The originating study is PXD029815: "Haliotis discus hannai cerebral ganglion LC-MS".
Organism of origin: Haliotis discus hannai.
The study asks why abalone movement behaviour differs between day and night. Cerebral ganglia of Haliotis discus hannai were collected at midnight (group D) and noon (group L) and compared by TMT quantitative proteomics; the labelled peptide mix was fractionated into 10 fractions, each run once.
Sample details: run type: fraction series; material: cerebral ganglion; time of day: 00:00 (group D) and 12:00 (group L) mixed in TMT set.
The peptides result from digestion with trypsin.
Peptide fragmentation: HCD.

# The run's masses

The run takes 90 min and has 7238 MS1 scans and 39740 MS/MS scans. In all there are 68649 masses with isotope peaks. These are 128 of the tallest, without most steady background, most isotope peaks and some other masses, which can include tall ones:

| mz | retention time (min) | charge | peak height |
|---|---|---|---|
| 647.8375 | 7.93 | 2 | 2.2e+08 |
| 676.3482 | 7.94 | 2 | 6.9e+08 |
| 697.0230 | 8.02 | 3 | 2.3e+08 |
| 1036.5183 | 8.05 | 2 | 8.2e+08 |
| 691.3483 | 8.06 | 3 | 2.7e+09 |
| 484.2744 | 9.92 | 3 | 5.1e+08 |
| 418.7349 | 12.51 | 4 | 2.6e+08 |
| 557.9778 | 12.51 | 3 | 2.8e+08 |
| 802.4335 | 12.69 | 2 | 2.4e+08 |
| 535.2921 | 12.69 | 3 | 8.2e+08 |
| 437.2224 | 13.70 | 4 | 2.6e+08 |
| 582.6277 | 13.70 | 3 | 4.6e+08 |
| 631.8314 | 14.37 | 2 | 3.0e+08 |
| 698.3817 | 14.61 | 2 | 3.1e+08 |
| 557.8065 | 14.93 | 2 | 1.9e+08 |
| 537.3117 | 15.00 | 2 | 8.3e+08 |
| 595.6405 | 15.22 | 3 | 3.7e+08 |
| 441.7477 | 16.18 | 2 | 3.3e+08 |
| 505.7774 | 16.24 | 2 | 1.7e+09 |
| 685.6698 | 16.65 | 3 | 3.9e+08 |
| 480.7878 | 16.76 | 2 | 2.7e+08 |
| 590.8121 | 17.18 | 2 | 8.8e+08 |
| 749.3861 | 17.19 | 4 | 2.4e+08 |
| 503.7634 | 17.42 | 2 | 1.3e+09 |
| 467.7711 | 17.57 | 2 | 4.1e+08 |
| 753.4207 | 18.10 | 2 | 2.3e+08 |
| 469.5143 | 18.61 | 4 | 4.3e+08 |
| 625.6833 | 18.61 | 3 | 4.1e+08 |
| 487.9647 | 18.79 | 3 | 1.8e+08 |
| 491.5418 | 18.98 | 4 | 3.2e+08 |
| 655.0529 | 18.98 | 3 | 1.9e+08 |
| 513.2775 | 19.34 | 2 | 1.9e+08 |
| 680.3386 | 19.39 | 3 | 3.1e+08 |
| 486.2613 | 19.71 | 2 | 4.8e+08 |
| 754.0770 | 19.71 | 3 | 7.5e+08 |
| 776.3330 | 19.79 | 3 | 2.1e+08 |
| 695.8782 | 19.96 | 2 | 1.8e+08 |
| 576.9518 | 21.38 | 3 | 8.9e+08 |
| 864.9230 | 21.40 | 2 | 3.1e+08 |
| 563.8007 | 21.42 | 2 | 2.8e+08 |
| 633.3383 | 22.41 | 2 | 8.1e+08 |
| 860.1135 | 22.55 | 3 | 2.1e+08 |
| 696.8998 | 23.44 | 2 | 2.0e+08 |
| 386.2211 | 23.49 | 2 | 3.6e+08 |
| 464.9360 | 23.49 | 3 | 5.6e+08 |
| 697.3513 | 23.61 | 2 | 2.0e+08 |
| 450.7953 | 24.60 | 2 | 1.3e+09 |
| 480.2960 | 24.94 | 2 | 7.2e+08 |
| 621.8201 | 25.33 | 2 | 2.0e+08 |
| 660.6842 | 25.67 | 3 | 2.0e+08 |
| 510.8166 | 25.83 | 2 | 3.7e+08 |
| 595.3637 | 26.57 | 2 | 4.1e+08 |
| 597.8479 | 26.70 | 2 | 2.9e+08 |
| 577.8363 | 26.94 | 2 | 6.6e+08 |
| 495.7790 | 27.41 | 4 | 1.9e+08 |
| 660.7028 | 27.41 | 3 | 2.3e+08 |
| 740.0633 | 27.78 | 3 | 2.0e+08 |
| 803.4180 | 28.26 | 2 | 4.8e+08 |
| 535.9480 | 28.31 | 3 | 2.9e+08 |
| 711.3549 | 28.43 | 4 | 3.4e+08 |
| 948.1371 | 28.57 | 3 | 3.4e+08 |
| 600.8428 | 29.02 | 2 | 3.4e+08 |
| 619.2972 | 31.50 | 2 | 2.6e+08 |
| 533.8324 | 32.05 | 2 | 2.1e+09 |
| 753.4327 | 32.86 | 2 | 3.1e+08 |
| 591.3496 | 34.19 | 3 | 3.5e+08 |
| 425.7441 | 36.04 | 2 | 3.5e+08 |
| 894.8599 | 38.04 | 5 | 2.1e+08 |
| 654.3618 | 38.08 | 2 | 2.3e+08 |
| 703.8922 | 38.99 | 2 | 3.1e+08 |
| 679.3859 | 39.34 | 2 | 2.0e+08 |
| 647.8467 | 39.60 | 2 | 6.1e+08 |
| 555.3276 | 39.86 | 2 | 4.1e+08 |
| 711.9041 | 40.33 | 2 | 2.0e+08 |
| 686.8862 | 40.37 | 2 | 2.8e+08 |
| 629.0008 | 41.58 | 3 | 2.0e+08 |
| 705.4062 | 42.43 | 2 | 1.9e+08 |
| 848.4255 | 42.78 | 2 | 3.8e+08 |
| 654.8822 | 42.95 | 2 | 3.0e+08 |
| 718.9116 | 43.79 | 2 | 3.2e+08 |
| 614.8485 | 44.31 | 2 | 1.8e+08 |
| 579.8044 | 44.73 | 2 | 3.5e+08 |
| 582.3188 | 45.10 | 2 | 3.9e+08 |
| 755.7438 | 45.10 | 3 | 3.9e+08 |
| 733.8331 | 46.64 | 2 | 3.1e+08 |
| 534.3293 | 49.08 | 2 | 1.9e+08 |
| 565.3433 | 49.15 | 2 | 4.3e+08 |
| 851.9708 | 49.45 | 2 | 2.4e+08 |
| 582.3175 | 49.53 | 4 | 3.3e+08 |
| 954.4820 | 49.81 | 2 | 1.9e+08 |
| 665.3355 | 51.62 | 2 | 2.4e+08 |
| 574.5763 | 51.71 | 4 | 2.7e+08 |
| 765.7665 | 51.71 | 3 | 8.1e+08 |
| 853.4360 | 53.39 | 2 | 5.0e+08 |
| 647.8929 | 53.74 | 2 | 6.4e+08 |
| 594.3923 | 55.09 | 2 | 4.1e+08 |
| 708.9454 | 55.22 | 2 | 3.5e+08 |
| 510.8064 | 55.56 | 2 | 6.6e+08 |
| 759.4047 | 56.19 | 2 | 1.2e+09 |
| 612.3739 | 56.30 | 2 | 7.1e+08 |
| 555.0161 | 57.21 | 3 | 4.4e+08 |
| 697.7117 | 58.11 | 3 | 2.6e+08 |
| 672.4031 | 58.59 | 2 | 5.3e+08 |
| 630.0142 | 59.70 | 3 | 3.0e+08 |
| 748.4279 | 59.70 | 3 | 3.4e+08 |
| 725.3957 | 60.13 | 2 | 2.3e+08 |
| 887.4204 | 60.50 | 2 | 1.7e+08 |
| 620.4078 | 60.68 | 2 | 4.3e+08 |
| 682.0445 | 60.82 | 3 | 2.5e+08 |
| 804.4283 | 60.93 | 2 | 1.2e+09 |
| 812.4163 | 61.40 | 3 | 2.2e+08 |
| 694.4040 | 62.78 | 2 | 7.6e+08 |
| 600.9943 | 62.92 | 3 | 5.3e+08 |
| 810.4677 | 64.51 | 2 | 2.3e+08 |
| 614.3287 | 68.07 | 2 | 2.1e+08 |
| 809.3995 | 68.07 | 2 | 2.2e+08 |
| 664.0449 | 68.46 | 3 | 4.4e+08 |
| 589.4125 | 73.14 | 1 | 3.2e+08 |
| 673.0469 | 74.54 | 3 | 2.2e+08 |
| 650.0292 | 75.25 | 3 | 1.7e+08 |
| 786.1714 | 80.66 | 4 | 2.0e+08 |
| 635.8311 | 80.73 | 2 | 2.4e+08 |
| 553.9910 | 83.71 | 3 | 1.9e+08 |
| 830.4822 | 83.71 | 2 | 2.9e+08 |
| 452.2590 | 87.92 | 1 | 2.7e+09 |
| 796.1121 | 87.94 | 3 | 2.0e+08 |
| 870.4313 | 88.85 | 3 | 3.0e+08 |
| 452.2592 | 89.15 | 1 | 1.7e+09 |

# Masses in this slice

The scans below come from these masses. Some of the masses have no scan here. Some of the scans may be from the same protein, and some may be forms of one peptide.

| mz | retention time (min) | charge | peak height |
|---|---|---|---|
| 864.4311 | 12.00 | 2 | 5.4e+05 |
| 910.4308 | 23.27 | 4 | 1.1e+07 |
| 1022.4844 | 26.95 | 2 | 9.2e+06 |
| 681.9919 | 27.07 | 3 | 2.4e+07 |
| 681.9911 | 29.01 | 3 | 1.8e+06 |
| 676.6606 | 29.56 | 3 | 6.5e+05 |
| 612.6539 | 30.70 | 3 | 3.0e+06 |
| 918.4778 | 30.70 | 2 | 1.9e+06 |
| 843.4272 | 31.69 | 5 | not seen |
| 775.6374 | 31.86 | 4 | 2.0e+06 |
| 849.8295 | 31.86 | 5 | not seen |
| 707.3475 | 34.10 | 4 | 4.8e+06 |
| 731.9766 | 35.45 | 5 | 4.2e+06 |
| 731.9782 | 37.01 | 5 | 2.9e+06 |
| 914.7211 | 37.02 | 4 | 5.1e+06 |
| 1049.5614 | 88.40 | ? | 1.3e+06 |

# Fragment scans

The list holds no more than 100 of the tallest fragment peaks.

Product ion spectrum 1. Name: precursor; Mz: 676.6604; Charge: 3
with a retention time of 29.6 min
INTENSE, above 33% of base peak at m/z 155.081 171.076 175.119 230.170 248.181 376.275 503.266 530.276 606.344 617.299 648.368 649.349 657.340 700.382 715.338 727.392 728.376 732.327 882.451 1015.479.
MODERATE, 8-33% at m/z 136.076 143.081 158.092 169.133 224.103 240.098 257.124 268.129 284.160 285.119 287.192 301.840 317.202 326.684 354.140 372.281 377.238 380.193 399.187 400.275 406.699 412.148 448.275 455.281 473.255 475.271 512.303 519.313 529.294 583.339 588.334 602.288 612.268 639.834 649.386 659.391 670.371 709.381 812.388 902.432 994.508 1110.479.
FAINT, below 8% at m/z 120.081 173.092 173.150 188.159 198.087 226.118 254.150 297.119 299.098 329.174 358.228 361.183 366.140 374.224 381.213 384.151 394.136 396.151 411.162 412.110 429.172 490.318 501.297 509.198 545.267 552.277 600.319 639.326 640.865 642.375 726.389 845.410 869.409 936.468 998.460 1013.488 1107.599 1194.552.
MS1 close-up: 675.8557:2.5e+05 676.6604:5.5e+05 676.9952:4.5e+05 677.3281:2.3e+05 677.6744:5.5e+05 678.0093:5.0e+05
Candidate peptides:
#1 [+229.1629]-SGEPGAPGMP[+15.9949]GLDGAQGER 0.99
From: Type I collagen (A0A3G1ZIU1, Haliotis discus)
Peak identities: y1-17 158.092, y1 175.119, internal PGA 226.118, intact tag 230.170, internal GAQ 257.124, internal P[+15.9949]GL 284.160, b1 317.202, y3 361.183, b2 374.224, internal PGAPG 380.193, internal P[+15.9949]GLD 399.187, a3 475.271, b3 503.266, b4 600.319, y6 617.299, b5-18 639.326, b5 657.340, a6 700.382, b6 728.376, y7 732.327, y8 845.410, b8 882.451, y9 902.432, y10-17 998.460, b9 1013.488, y10 1015.479

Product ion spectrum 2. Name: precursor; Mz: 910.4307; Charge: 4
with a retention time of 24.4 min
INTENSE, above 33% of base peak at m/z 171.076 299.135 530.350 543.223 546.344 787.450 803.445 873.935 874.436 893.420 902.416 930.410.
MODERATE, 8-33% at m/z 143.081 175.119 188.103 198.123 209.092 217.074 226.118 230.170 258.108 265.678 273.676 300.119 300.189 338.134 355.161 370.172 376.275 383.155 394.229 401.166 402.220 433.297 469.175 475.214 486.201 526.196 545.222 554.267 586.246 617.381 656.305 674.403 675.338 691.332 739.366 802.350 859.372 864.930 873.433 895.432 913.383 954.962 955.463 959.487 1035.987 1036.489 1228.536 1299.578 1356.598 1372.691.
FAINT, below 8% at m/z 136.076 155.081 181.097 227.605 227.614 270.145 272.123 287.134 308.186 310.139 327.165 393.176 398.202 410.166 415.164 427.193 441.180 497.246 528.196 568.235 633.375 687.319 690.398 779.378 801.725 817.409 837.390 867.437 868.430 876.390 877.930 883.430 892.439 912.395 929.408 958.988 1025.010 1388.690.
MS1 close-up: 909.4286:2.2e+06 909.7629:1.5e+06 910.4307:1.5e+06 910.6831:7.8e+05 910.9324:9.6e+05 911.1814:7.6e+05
Candidate peptides:
#1 [+229.1629]-GDNGNDGAP[+15.9949]GQAGPP[+15.9949]GPTGPAGYP[+15.9949]GETGQP[+15.9949]GSPGK[+229.1629] 0.20
#2 [+229.1629]-GDNGNDGAP[+15.9949]GQAGPP[+15.9949]GPTGPAGYP[+15.9949]GETGQPGSP[+15.9949]GK[+229.1629] 0.10
Localization is not certain.
From: Type I collagen (A0A3G1ZIU1, Haliotis discus), if the peptide is right
Peak identities (best match): Imm-Y 136.076, internal AGP 226.118, intact tag 230.170, internal P[+15.9949]GS 258.108, y3(2+) 265.678, internal TGQ 287.134, internal P[+15.9949]GQ 299.135, internal P[+15.9949]GE 300.119, y4-18(2+) 300.189, internal TGPA 327.165, internal P[+15.9949]GSP 355.161, internal AP[+15.9949]GQ 370.172, y1 376.275, y6(2+) 394.229, internal P[+15.9949]GET 401.166, b2 402.220, internal P[+15.9949]GQAG 427.193, y2 433.297, y3 530.350, internal P[+15.9949]GETGQ 586.246, y4 617.381, y5 674.403, b5 687.319, y6 787.450, b6 802.350, b7 859.372, a8 902.416, b8-18 912.395, b8-17 913.383, b8 930.410, b11 1228.536, b12 1299.578, b13 1356.598, y12 1372.691

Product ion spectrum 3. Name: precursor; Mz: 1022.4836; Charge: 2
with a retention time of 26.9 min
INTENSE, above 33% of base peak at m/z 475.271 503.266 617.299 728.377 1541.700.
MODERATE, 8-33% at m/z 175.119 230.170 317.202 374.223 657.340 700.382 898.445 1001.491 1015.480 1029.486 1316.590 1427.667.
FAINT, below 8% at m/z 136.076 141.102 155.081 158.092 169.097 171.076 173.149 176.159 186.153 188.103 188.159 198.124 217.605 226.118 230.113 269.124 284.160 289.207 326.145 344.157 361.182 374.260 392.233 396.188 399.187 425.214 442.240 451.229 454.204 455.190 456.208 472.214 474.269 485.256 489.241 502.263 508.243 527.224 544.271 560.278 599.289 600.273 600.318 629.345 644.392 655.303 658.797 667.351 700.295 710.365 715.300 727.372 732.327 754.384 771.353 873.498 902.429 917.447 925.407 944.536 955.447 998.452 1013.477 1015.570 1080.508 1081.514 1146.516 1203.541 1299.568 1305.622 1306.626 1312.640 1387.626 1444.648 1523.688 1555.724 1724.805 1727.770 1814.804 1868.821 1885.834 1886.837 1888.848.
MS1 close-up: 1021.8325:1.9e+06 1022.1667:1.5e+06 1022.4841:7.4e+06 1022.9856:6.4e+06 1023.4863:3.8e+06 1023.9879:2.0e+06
Relative to scan 1, this peptide measures about 15.99 Da heavier. Shared peaks include scan 1's b5, b6, y1, y3, y6, y7, y9 and y10. Moved by the same mass: scan 1's b8 to 898.445, b9 to 1029.486.
Candidate peptides:
#1 [+229.1629]-SGEPGAP[+15.9949]GMP[+15.9949]GLDGAQGER 0.90
From: Type I collagen (A0A3G1ZIU1, Haliotis discus)
Peak identities: internal PG 155.081, y1-17 158.092, internal P[+15.9949]G 171.076, y1 175.119, internal PGA 226.118, intact tag 230.170, internal P[+15.9949]GL 284.160, a1 289.207, b1 317.202, y3-17 344.157, y3 361.182, b2 374.223, internal PGAP[+15.9949]G 396.188, internal P[+15.9949]GLD 399.187, internal P[+15.9949]GLDG 456.208, y4-17 472.214, a3 475.271, b3-18 485.256, y4 489.241, b3 503.266, y10(2+) 508.243, internal PGAP[+15.9949]GM 527.224, y5 560.278, y6-18 599.289, y6-17 600.273, b4 600.318, y6 617.299, a5 629.345, b5 657.340, y13(2+) 658.797, a6 700.382, b6-18 710.365, y7-17 715.300, b6 728.377, y7 732.327, y16(2+) 771.353, b8 898.445, y9 902.429, y10-17 998.452, a9 1001.491, prec-18(2+) 1013.477, y10 1015.480, b9 1029.486, y11 1146.516, y12 1203.541, y13-17 1299.568, b12 1312.640, y13 1316.590, y14 1387.626, b13 1427.667, y15 1444.648, y16-18 1523.688, y16 1541.700, b15 1555.724, y18 1727.770

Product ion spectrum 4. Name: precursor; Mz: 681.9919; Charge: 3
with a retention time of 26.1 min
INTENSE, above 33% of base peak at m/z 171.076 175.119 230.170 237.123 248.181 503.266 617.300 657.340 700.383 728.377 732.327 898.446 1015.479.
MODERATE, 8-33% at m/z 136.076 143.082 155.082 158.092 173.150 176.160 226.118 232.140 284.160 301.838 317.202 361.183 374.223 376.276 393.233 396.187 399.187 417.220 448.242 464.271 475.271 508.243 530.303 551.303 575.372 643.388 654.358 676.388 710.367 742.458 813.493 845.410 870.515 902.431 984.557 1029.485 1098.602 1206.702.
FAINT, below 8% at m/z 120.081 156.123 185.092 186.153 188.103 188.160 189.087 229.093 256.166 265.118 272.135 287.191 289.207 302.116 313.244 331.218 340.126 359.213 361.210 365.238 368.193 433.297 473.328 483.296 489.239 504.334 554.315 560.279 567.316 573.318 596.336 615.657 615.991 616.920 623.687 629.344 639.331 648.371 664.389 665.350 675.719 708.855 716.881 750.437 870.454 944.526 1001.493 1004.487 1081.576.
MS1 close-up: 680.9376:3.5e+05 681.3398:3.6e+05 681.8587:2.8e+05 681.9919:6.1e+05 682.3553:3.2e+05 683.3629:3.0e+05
Same neutral mass as scan 3, at another charge. Recurring here: scan 3's y3, y4, y5, y6, y7, y9, y10 and y10(2+).
Candidate peptides:
#1 [+229.1629]-SGEPGAP[+15.9949]GMP[+15.9949]GLDGAQGER 0.75
From: Type I collagen (A0A3G1ZIU1, Haliotis discus), if the peptide is right
Peak identities: internal P[+15.9949]G-28 143.082, internal PG 155.082, y1-17 158.092, internal P[+15.9949]G 171.076, y1 175.119, internal AP[+15.9949] 185.092, internal PGA 226.118, intact tag 230.170, internal P[+15.9949]GL 284.160, a1 289.207, internal P[+15.9949]GM 302.116, b1 317.202, y3 361.183, b2 374.223, internal PGAP[+15.9949]G 396.187, internal P[+15.9949]GLD 399.187, a3 475.271, y4 489.239, b3 503.266, y10(2+) 508.243, y5 560.279, y6 617.300, a5 629.344, b5-18 639.331, b5 657.340, a6 700.383, b6-18 710.367, b6 728.377, y7 732.327, y8 845.410, a8 870.454, b8 898.446, y9 902.431, a9 1001.493, y10 1015.479, b9 1029.485

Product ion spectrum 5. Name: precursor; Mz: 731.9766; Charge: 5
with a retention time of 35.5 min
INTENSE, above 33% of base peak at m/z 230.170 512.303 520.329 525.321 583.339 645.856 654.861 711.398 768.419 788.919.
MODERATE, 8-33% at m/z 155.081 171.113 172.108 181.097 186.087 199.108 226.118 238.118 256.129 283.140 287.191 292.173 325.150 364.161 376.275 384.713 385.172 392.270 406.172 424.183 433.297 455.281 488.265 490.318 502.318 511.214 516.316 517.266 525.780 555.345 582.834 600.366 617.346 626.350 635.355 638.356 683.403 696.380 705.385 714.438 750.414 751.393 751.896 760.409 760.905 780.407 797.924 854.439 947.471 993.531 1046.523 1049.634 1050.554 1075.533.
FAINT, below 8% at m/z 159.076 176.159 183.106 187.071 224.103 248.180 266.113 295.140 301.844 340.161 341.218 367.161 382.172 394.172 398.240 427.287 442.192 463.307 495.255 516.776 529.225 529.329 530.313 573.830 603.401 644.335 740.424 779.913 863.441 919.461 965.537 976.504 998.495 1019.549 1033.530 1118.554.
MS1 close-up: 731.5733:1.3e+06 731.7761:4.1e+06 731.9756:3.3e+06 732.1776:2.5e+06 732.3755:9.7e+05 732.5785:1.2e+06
Candidate peptides:
#1 [+229.1629]-GPAGAQGPQGPTGLSGPTGEMGQTGSDGK[+229.1629]DGAK[+229.1629] 0.90
From: Type I collagen (A0A3G1ZIU1, Haliotis discus)
Peak identities: internal PAG 226.118, intact tag 230.170, internal GPT-18 238.118, internal GPT 256.129, internal QGP 283.140, b1 287.191, internal GPQG 340.161, y1 376.275, internal PTGE 385.172, a3 427.287, b3 455.281, b4 512.303, internal DGK[+229.1629] 530.313, a5 555.345, b5 583.339, internal SDGK[+229.1629] 617.346, y9-17(2+) 638.356, a6 683.403, b6 711.398, a7 740.424, b7-18 750.414, b7-17 751.393, b7 768.419, a9 965.537, b9-17 976.504, b9 993.531, b10-17 1033.530, b10 1050.554

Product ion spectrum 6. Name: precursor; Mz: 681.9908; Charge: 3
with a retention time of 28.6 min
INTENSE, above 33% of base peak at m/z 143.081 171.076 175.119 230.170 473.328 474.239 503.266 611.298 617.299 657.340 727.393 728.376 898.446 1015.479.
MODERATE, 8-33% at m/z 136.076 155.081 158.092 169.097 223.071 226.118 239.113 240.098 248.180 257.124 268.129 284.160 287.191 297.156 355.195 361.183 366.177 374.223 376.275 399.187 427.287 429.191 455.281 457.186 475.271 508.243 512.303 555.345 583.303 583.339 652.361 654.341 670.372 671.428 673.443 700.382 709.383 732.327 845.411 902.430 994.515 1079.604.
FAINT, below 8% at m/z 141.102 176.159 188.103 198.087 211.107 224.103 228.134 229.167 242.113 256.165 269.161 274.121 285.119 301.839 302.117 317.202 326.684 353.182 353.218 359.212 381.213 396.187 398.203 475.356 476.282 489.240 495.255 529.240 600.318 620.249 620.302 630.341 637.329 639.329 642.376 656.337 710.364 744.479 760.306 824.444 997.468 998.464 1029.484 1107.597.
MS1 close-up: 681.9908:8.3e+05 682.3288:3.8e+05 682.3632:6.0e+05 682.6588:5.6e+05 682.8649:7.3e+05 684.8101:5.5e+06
Same neutral mass as scan 3, in a different charge state, but 2 min later. The peaks in common include that scan's y1, y3, y4, y6, y7, y9, y10 and y10(2+).
Candidate peptides:
#1 [+229.1629]-SGEPGAP[+15.9949]GMP[+15.9949]GLDGAQGER 0.75
From: Type I collagen (A0A3G1ZIU1, Haliotis discus), if the peptide is right
Peak identities: y1-17 158.092, y1 175.119, internal PGA 226.118, intact tag 230.170, internal GAP[+15.9949] 242.113, internal GAQ 257.124, internal P[+15.9949]GL 284.160, internal P[+15.9949]GM 302.117, b1 317.202, y3 361.183, b2 374.223, internal PGAP[+15.9949]G 396.187, internal P[+15.9949]GLD 399.187, a3 475.271, y4 489.240, b3 503.266, y10(2+) 508.243, b4 600.318, y6 617.299, b5-18 639.329, b5 657.340, a6 700.382, b6-18 710.364, b6 728.376, y7 732.327, y8 845.411, b8 898.446, y9 902.430, y10-18 997.468, y10-18 M+1 998.464, y10 1015.479, b9 1029.484

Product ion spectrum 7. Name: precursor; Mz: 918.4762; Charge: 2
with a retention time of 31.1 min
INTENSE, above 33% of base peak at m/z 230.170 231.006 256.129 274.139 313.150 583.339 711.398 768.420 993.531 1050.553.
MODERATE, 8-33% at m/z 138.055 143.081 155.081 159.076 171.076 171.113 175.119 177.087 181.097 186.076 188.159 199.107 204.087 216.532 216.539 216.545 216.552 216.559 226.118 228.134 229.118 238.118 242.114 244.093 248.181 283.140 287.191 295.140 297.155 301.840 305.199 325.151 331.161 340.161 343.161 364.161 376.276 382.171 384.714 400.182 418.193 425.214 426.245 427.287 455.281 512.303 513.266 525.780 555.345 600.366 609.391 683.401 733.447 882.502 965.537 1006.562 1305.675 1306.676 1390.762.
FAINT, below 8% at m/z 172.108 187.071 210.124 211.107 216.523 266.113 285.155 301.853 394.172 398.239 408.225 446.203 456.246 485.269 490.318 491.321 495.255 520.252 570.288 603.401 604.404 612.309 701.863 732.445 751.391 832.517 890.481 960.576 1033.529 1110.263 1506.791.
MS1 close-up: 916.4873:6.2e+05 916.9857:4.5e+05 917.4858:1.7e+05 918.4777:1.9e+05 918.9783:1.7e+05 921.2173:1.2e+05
Compared with scan 5, this peptide measures about 1819.91 Da lighter. Recurring here: scan 5's b1, b3, b4, b5, b6, b7, b9 and b10.
Candidate peptides:
#1 [+229.1629]-GPAGAQGPQGPTGLSGPTG 0.99
From: Type I collagen (A0A3G1ZIU1, Haliotis discus)
Peak identities: internal GP 155.081, y2-18 159.076, internal GL 171.113, y2 177.087, internal PT-18 181.097, internal PT 199.107, internal PQ 226.118, intact tag 230.170, internal SGP 242.114, y3-18 256.129, y3 274.139, internal QGP 283.140, b1 287.191, internal PAGA 297.155, y4-18 313.150, y4 331.161, internal GPQG 340.161, internal SGPT 343.161, y5-18 400.182, y5 418.193, internal PAGAQ 425.214, a3 427.287, b3 455.281, internal PTGLS 456.246, b4 512.303, y6-18 513.266, a5 555.345, y7-18 570.288, b5 583.339, a6 683.401, b6 711.398, b7-17 751.391, b7 768.420, a9 965.537, b9 993.531, b10-17 1033.529, b10 1050.553, b13 1305.675, b13 M+1 1306.676

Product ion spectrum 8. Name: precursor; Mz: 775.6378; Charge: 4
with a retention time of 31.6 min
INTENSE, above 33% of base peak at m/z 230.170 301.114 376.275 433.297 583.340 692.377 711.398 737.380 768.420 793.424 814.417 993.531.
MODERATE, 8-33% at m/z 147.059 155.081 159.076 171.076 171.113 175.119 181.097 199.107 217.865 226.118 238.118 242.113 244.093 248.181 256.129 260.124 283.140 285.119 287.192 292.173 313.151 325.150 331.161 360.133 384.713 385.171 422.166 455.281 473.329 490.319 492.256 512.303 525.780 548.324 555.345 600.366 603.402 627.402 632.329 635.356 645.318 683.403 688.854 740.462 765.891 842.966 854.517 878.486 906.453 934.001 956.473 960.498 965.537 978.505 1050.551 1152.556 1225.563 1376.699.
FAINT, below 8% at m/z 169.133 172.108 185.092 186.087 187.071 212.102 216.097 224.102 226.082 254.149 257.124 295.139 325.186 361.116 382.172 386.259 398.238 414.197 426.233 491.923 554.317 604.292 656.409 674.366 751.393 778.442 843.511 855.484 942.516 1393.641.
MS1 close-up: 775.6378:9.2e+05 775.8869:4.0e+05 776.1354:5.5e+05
Candidate peptides: unidentified

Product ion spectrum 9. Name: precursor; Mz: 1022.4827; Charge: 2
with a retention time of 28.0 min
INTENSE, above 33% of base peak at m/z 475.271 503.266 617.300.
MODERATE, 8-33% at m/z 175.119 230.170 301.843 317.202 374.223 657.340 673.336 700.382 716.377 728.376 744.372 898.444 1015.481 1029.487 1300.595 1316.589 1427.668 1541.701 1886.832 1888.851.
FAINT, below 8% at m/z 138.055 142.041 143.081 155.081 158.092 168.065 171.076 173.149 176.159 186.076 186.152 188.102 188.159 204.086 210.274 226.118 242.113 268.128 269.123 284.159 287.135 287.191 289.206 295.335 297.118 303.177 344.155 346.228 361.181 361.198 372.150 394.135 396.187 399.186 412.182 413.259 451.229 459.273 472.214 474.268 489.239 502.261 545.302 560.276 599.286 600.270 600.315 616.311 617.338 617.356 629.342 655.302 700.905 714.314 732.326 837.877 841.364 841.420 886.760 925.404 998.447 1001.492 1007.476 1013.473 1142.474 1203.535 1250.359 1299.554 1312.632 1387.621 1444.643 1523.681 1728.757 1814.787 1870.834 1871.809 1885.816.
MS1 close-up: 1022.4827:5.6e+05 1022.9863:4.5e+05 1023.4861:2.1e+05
Same precursor as scan 3. Recurring here: that scan's y6, y7, y10, y12, y13, y14, y15 and y16.
Candidate peptides:
#1 [+229.1629]-SGEPGAP[+15.9949]GMP[+15.9949]GLDGAQGER 0.75
From: Type I collagen (A0A3G1ZIU1, Haliotis discus), if the peptide is right
Peak identities: internal P[+15.9949]G-28 143.081, internal PG 155.081, y1-17 158.092, internal P[+15.9949]G 171.076, y1 175.119, internal PGA 226.118, intact tag 230.170, internal GAP[+15.9949] 242.113, internal P[+15.9949]GL 284.159, y2-17 287.135, a1 289.206, b1 317.202, y3-17 344.155, a2 346.228, y3 361.181, internal DGAQ 372.150, b2 374.223, internal PGAP[+15.9949]G 396.187, internal P[+15.9949]GLD 399.186, y4-17 472.214, a3 475.271, y4 489.239, b3 503.266, y5 560.276, y6-18 599.286, y6-17 600.270, b4 600.315, y6 617.300, a5 629.342, b5 657.340, a6 700.382, y7-18 714.314, b6 728.376, y7 732.326, b7 841.420, b8 898.444, y10-17 998.447, a9 1001.492, prec-18(2+) 1013.473, y10 1015.481, b9 1029.487, y12 1203.535, y13-17 1299.554, b12 1312.632, y13 1316.589, y14 1387.621, b13 1427.668, y15 1444.643, y16-18 1523.681, y16 1541.701

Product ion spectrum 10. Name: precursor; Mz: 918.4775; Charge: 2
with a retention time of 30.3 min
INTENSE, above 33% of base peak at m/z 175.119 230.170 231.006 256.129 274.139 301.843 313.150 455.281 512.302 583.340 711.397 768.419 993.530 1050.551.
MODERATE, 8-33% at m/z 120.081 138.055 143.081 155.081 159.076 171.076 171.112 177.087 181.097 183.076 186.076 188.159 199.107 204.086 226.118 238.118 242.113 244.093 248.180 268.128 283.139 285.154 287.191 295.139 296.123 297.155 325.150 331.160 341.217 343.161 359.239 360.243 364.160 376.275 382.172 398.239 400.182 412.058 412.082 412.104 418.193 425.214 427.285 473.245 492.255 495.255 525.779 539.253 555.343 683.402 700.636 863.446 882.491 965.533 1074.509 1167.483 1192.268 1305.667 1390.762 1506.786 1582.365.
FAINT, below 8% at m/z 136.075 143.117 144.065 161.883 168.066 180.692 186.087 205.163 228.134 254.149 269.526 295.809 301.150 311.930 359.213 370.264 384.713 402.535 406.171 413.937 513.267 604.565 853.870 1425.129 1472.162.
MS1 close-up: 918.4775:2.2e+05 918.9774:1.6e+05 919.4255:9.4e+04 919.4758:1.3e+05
The same precursor as scan 7. Shared peaks include that scan's b7, b9, b10, b13, y2, y3, y4 and y5.
Candidate peptides:
#1 [+229.1629]-GPAGAQGPQGPTGLSGPTG 0.99
From: Type I collagen (A0A3G1ZIU1, Haliotis discus)
Peak identities: internal GL-28 143.117, internal GP 155.081, y2-18 159.076, internal GL 171.112, y2 177.087, internal PT-18 181.097, internal QG 186.087, internal PT 199.107, internal PQ 226.118, intact tag 230.170, internal SGP 242.113, y3-18 256.129, y3 274.139, internal QGP 283.139, b1 287.191, internal PAGA 297.155, y4-18 313.150, y4 331.160, internal SGPT 343.161, y5-18 400.182, y5 418.193, internal PAGAQ 425.214, a3 427.285, b3 455.281, b4 512.302, y6-18 513.267, a5 555.343, b5 583.340, a6 683.402, b6 711.397, b7 768.419, a9 965.533, b9 993.530, b10 1050.551, b13 1305.667

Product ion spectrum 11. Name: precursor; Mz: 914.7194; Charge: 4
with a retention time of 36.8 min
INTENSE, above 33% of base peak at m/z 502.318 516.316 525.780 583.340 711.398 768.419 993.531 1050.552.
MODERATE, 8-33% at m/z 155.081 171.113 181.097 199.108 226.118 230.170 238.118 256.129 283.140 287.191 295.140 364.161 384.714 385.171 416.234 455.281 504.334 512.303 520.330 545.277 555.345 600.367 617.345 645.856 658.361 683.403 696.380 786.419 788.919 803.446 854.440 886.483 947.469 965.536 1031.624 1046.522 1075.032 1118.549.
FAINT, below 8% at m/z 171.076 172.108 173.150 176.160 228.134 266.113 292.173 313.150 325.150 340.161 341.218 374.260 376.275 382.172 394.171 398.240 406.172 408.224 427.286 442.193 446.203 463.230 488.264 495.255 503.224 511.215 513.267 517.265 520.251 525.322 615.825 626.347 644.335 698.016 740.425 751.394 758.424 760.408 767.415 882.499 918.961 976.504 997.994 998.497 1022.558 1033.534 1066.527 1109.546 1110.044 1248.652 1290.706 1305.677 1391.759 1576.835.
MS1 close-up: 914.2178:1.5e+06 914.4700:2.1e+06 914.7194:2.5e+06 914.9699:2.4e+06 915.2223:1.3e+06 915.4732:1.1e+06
Same neutral mass as scan 5, in a different charge state. Recurring here: that scan's b3, b4, b5, b6, b7, b9, b10 and y1.
Candidate peptides:
#1 [+229.1629]-GPAGAQGPQGPTGLSGPTGEMGQTGSDGK[+229.1629]DGAK[+229.1629] 0.90
From: Type I collagen (A0A3G1ZIU1, Haliotis discus)
Peak identities: internal PAG 226.118, intact tag 230.170, internal GPT-18 238.118, internal GPT 256.129, internal QGP 283.140, b1 287.191, internal GPTG 313.150, internal GPQG 340.161, y1 376.275, internal PTGE 385.171, a3 427.286, b3 455.281, y3 504.334, b4 512.303, internal PTGLSG 513.267, a5 555.345, b5 583.340, internal SDGK[+229.1629] 617.345, a6 683.403, b6 711.398, a7 740.425, b7-17 751.394, b7 768.419, a9 965.536, b9-17 976.504, b9 993.531, a10 1022.558, b10-17 1033.534, b10 1050.552, b12 1248.652, b13 1305.677

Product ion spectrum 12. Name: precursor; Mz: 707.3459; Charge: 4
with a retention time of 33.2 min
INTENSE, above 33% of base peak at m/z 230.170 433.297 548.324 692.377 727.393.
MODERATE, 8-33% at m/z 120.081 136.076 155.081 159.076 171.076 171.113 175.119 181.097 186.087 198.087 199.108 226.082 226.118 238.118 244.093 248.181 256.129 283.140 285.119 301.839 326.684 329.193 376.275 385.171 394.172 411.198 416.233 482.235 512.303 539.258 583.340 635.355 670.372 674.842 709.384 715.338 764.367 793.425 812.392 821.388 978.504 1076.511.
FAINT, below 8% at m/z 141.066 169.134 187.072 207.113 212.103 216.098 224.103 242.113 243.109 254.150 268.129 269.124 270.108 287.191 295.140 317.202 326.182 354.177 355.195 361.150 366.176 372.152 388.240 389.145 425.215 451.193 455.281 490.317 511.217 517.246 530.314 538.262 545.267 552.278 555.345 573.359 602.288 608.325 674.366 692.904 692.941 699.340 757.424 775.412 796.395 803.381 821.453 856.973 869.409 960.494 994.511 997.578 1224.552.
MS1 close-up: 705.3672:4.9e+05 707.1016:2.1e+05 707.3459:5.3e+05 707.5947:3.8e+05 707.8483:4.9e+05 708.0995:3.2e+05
Candidate peptides:
#1 GPAGAQGPQGPTGLSGPTGEMGQTGSDGK[+229.1629] 0.99
From: Type I collagen (A0A3G1ZIU1, Haliotis discus)
Peak identities: b2 155.081, internal SGP-18 224.103, b3 226.118, intact tag 230.170, internal GPT-18 238.118, internal SGP 242.113, internal GPT 256.129, b4 283.140, a5 326.182, b5 354.177, internal LSGP 355.195, y1 376.275, internal PTGE 385.171, internal QGPQ 411.198, internal PAGAQ 425.215, y2 433.297, b6 482.235, y3-18 530.314, internal PQGPTG 538.262, b7 539.258, y3 548.324, y4 635.355, y5-18 674.366, y5 692.377, b9 764.367, y6-18 775.412, y6 793.425, b10-18 803.381, b10 821.388, y8-18 960.494, y8 978.504, b13 1076.511

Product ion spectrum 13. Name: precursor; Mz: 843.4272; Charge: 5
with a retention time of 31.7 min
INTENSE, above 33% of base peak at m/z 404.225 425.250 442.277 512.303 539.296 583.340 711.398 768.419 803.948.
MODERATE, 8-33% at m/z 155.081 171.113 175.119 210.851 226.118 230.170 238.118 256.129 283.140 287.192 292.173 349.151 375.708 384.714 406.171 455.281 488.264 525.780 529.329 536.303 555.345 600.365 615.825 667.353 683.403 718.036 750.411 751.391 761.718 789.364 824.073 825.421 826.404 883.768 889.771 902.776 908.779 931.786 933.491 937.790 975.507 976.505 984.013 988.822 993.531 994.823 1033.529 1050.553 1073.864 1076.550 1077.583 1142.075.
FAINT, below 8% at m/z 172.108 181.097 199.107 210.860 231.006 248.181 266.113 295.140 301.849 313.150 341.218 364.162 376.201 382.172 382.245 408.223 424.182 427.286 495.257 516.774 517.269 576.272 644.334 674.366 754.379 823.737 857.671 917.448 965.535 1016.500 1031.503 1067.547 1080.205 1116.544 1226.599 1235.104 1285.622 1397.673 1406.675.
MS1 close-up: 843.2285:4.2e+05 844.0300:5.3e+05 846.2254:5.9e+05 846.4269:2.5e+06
Compared with scan 11, this peptide measures about 557.25 Da heavier. Shared peaks include scan 11's b1, b3, b4, b5, b6, b7, b9 and b10.
Candidate peptides:
#1 [+229.1629]-GPAGAQGPQGPTGLSGPTGEMGQTGSDGK[+229.1629]DGAK[+229.1629]GDTGAR 0.90
From: Type I collagen (A0A3G1ZIU1, Haliotis discus)
Peak identities: y1 175.119, internal PAG 226.118, intact tag 230.170, internal GPT-18 238.118, internal GPT 256.129, internal QGP 283.140, b1 287.192, internal GPTG 313.150, y4 404.225, a3 427.286, b3 455.281, b4 512.303, a5 555.345, y6 576.272, b5 583.340, a6 683.403, b6 711.398, b7-18 750.411, b7-17 751.391, b7 768.419, a9 965.535, b9-17 976.505, b9 993.531, b10-17 1033.529, b10 1050.553

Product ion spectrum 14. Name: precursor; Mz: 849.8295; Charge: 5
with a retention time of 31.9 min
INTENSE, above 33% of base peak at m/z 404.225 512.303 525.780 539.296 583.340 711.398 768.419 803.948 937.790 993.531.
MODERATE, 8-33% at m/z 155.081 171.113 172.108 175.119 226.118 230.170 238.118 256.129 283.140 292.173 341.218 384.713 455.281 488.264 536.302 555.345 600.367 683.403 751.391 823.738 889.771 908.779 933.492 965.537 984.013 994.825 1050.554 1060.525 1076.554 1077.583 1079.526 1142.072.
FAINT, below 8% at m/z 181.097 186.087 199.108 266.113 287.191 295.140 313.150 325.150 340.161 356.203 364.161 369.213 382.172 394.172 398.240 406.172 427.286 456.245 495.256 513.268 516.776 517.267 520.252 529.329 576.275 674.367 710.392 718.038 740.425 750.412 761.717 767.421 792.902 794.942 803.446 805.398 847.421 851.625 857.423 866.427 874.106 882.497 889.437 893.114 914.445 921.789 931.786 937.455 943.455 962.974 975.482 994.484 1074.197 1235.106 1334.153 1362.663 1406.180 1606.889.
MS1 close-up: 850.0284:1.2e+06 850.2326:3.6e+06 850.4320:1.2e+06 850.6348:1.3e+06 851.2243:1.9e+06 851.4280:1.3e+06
Candidate peptides: none found

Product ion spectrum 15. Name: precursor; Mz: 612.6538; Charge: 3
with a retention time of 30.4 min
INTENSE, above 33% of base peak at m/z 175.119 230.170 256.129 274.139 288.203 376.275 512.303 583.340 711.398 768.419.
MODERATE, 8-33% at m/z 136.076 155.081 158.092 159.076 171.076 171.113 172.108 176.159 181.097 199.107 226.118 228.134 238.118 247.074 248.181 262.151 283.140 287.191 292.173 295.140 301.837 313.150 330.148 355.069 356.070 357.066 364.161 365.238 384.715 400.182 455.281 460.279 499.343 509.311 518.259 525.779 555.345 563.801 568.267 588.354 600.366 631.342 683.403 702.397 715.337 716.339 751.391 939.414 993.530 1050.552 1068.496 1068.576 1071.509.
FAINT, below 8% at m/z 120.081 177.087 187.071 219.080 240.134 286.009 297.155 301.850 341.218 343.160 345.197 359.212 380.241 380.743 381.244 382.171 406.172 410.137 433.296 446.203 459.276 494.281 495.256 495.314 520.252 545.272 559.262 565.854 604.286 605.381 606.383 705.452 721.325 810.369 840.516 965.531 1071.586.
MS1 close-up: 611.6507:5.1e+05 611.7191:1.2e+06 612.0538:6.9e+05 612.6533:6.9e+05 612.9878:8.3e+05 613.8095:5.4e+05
Same neutral mass as scan 10, at another charge and at about the same time. Recurring here: scan 10's b4, b5, b6, b7, b9, b10, y2 and y3.
Candidate peptides:
#1 [+229.1629]-GPAGAQGPQGPTGLSGPTG 0.99
From: Type I collagen (A0A3G1ZIU1, Haliotis discus)
Peak identities: y2-18 159.076, y2 177.087, internal PAG 226.118, intact tag 230.170, y3-18 256.129, y3 274.139, internal QGP 283.140, b1 287.191, internal PAGA 297.155, y4-18 313.150, internal SGPT 343.160, y5-18 400.182, b3 455.281, b4 512.303, a5 555.345, b5 583.340, a6 683.403, b6 711.398, b7-17 751.391, b7 768.419, a9 965.531, b9 993.530, b10 1050.552

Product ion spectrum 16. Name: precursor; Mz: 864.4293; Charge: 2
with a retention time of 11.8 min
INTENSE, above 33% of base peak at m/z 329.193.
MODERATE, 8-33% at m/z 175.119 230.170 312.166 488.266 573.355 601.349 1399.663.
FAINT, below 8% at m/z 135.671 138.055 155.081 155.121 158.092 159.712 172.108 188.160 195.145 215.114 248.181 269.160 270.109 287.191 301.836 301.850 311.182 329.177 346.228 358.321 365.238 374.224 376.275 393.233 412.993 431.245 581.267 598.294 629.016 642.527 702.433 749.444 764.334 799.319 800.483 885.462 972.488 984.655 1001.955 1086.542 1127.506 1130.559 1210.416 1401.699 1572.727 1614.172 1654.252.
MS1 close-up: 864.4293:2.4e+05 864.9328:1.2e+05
Candidate peptides:
#1 [+229.1629]-GSGGIP[+15.9949]GNSGTPGDPGR 0.70
From: Type I collagen (A0A3G1ZIU1, Haliotis discus), if the peptide is right
Peak identities: internal PG 155.081, y1-17 158.092, y1 175.119, y2-17 215.114, intact tag 230.170, internal PGD 270.109, b1 287.191, y3-18 311.182, y3-17 312.166, y3 329.193, a2 346.228, b2 374.224, b3 431.245, b4 488.266, a5 573.355, y6-17 581.267, y6 598.294, b5 601.349, b8 885.462, b9 972.488, y12 1127.506, b11 1130.559, b14 1399.663

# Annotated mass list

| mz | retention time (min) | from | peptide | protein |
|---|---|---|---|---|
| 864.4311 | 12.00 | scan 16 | [+229.1629]-GSGGIP[+15.9949]GNSGTPGDPGR (uncertain) | Type I collagen (A0A3G1ZIU1), if the peptide is right |
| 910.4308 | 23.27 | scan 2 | [+229.1629]-GDNGNDGAP[+15.9949]GQAGPP[+15.9949]GPTGPAGYP[+15.9949]GETGQP[+15.9949]GSPGK[+229.1629] (only a guess) | Type I collagen (A0A3G1ZIU1), if the peptide is right |
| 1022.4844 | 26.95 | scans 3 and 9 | [+229.1629]-SGEPGAP[+15.9949]GMP[+15.9949]GLDGAQGER | Type I collagen (A0A3G1ZIU1) |
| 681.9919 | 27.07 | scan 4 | [+229.1629]-SGEPGAP[+15.9949]GMP[+15.9949]GLDGAQGER (uncertain) | Type I collagen (A0A3G1ZIU1), if the peptide is right |
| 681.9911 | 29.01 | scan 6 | [+229.1629]-SGEPGAP[+15.9949]GMP[+15.9949]GLDGAQGER (uncertain) | Type I collagen (A0A3G1ZIU1), if the peptide is right |
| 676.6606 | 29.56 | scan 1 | [+229.1629]-SGEPGAPGMP[+15.9949]GLDGAQGER | Type I collagen (A0A3G1ZIU1) |
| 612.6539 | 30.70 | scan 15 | [+229.1629]-GPAGAQGPQGPTGLSGPTG | Type I collagen (A0A3G1ZIU1) |
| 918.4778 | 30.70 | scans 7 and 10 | [+229.1629]-GPAGAQGPQGPTGLSGPTG | Type I collagen (A0A3G1ZIU1) |
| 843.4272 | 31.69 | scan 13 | [+229.1629]-GPAGAQGPQGPTGLSGPTGEMGQTGSDGK[+229.1629]DGAK[+229.1629]GDTGAR | Type I collagen (A0A3G1ZIU1) |
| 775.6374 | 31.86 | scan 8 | unknown | - |
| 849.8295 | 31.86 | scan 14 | unknown | - |
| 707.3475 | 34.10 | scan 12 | GPAGAQGPQGPTGLSGPTGEMGQTGSDGK[+229.1629] | Type I collagen (A0A3G1ZIU1) |
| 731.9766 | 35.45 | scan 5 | [+229.1629]-GPAGAQGPQGPTGLSGPTGEMGQTGSDGK[+229.1629]DGAK[+229.1629] | Type I collagen (A0A3G1ZIU1) |
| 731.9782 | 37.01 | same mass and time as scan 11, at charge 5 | [+229.1629]-GPAGAQGPQGPTGLSGPTGEMGQTGSDGK[+229.1629]DGAK[+229.1629] | Type I collagen (A0A3G1ZIU1) |
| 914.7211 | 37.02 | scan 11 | [+229.1629]-GPAGAQGPQGPTGLSGPTGEMGQTGSDGK[+229.1629]DGAK[+229.1629] | Type I collagen (A0A3G1ZIU1) |
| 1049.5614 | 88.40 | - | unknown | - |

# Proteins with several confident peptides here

- Scans 1, 3, 5, 7, 10, 11, 12, 13 and 15: 5 peptides of Type I collagen (A0A3G1ZIU1, Haliotis discus). These scans cover residues 739-777 and 855-873 of its 1378 residues. Scans 2, 4, 6, 9 and 16 may belong here too.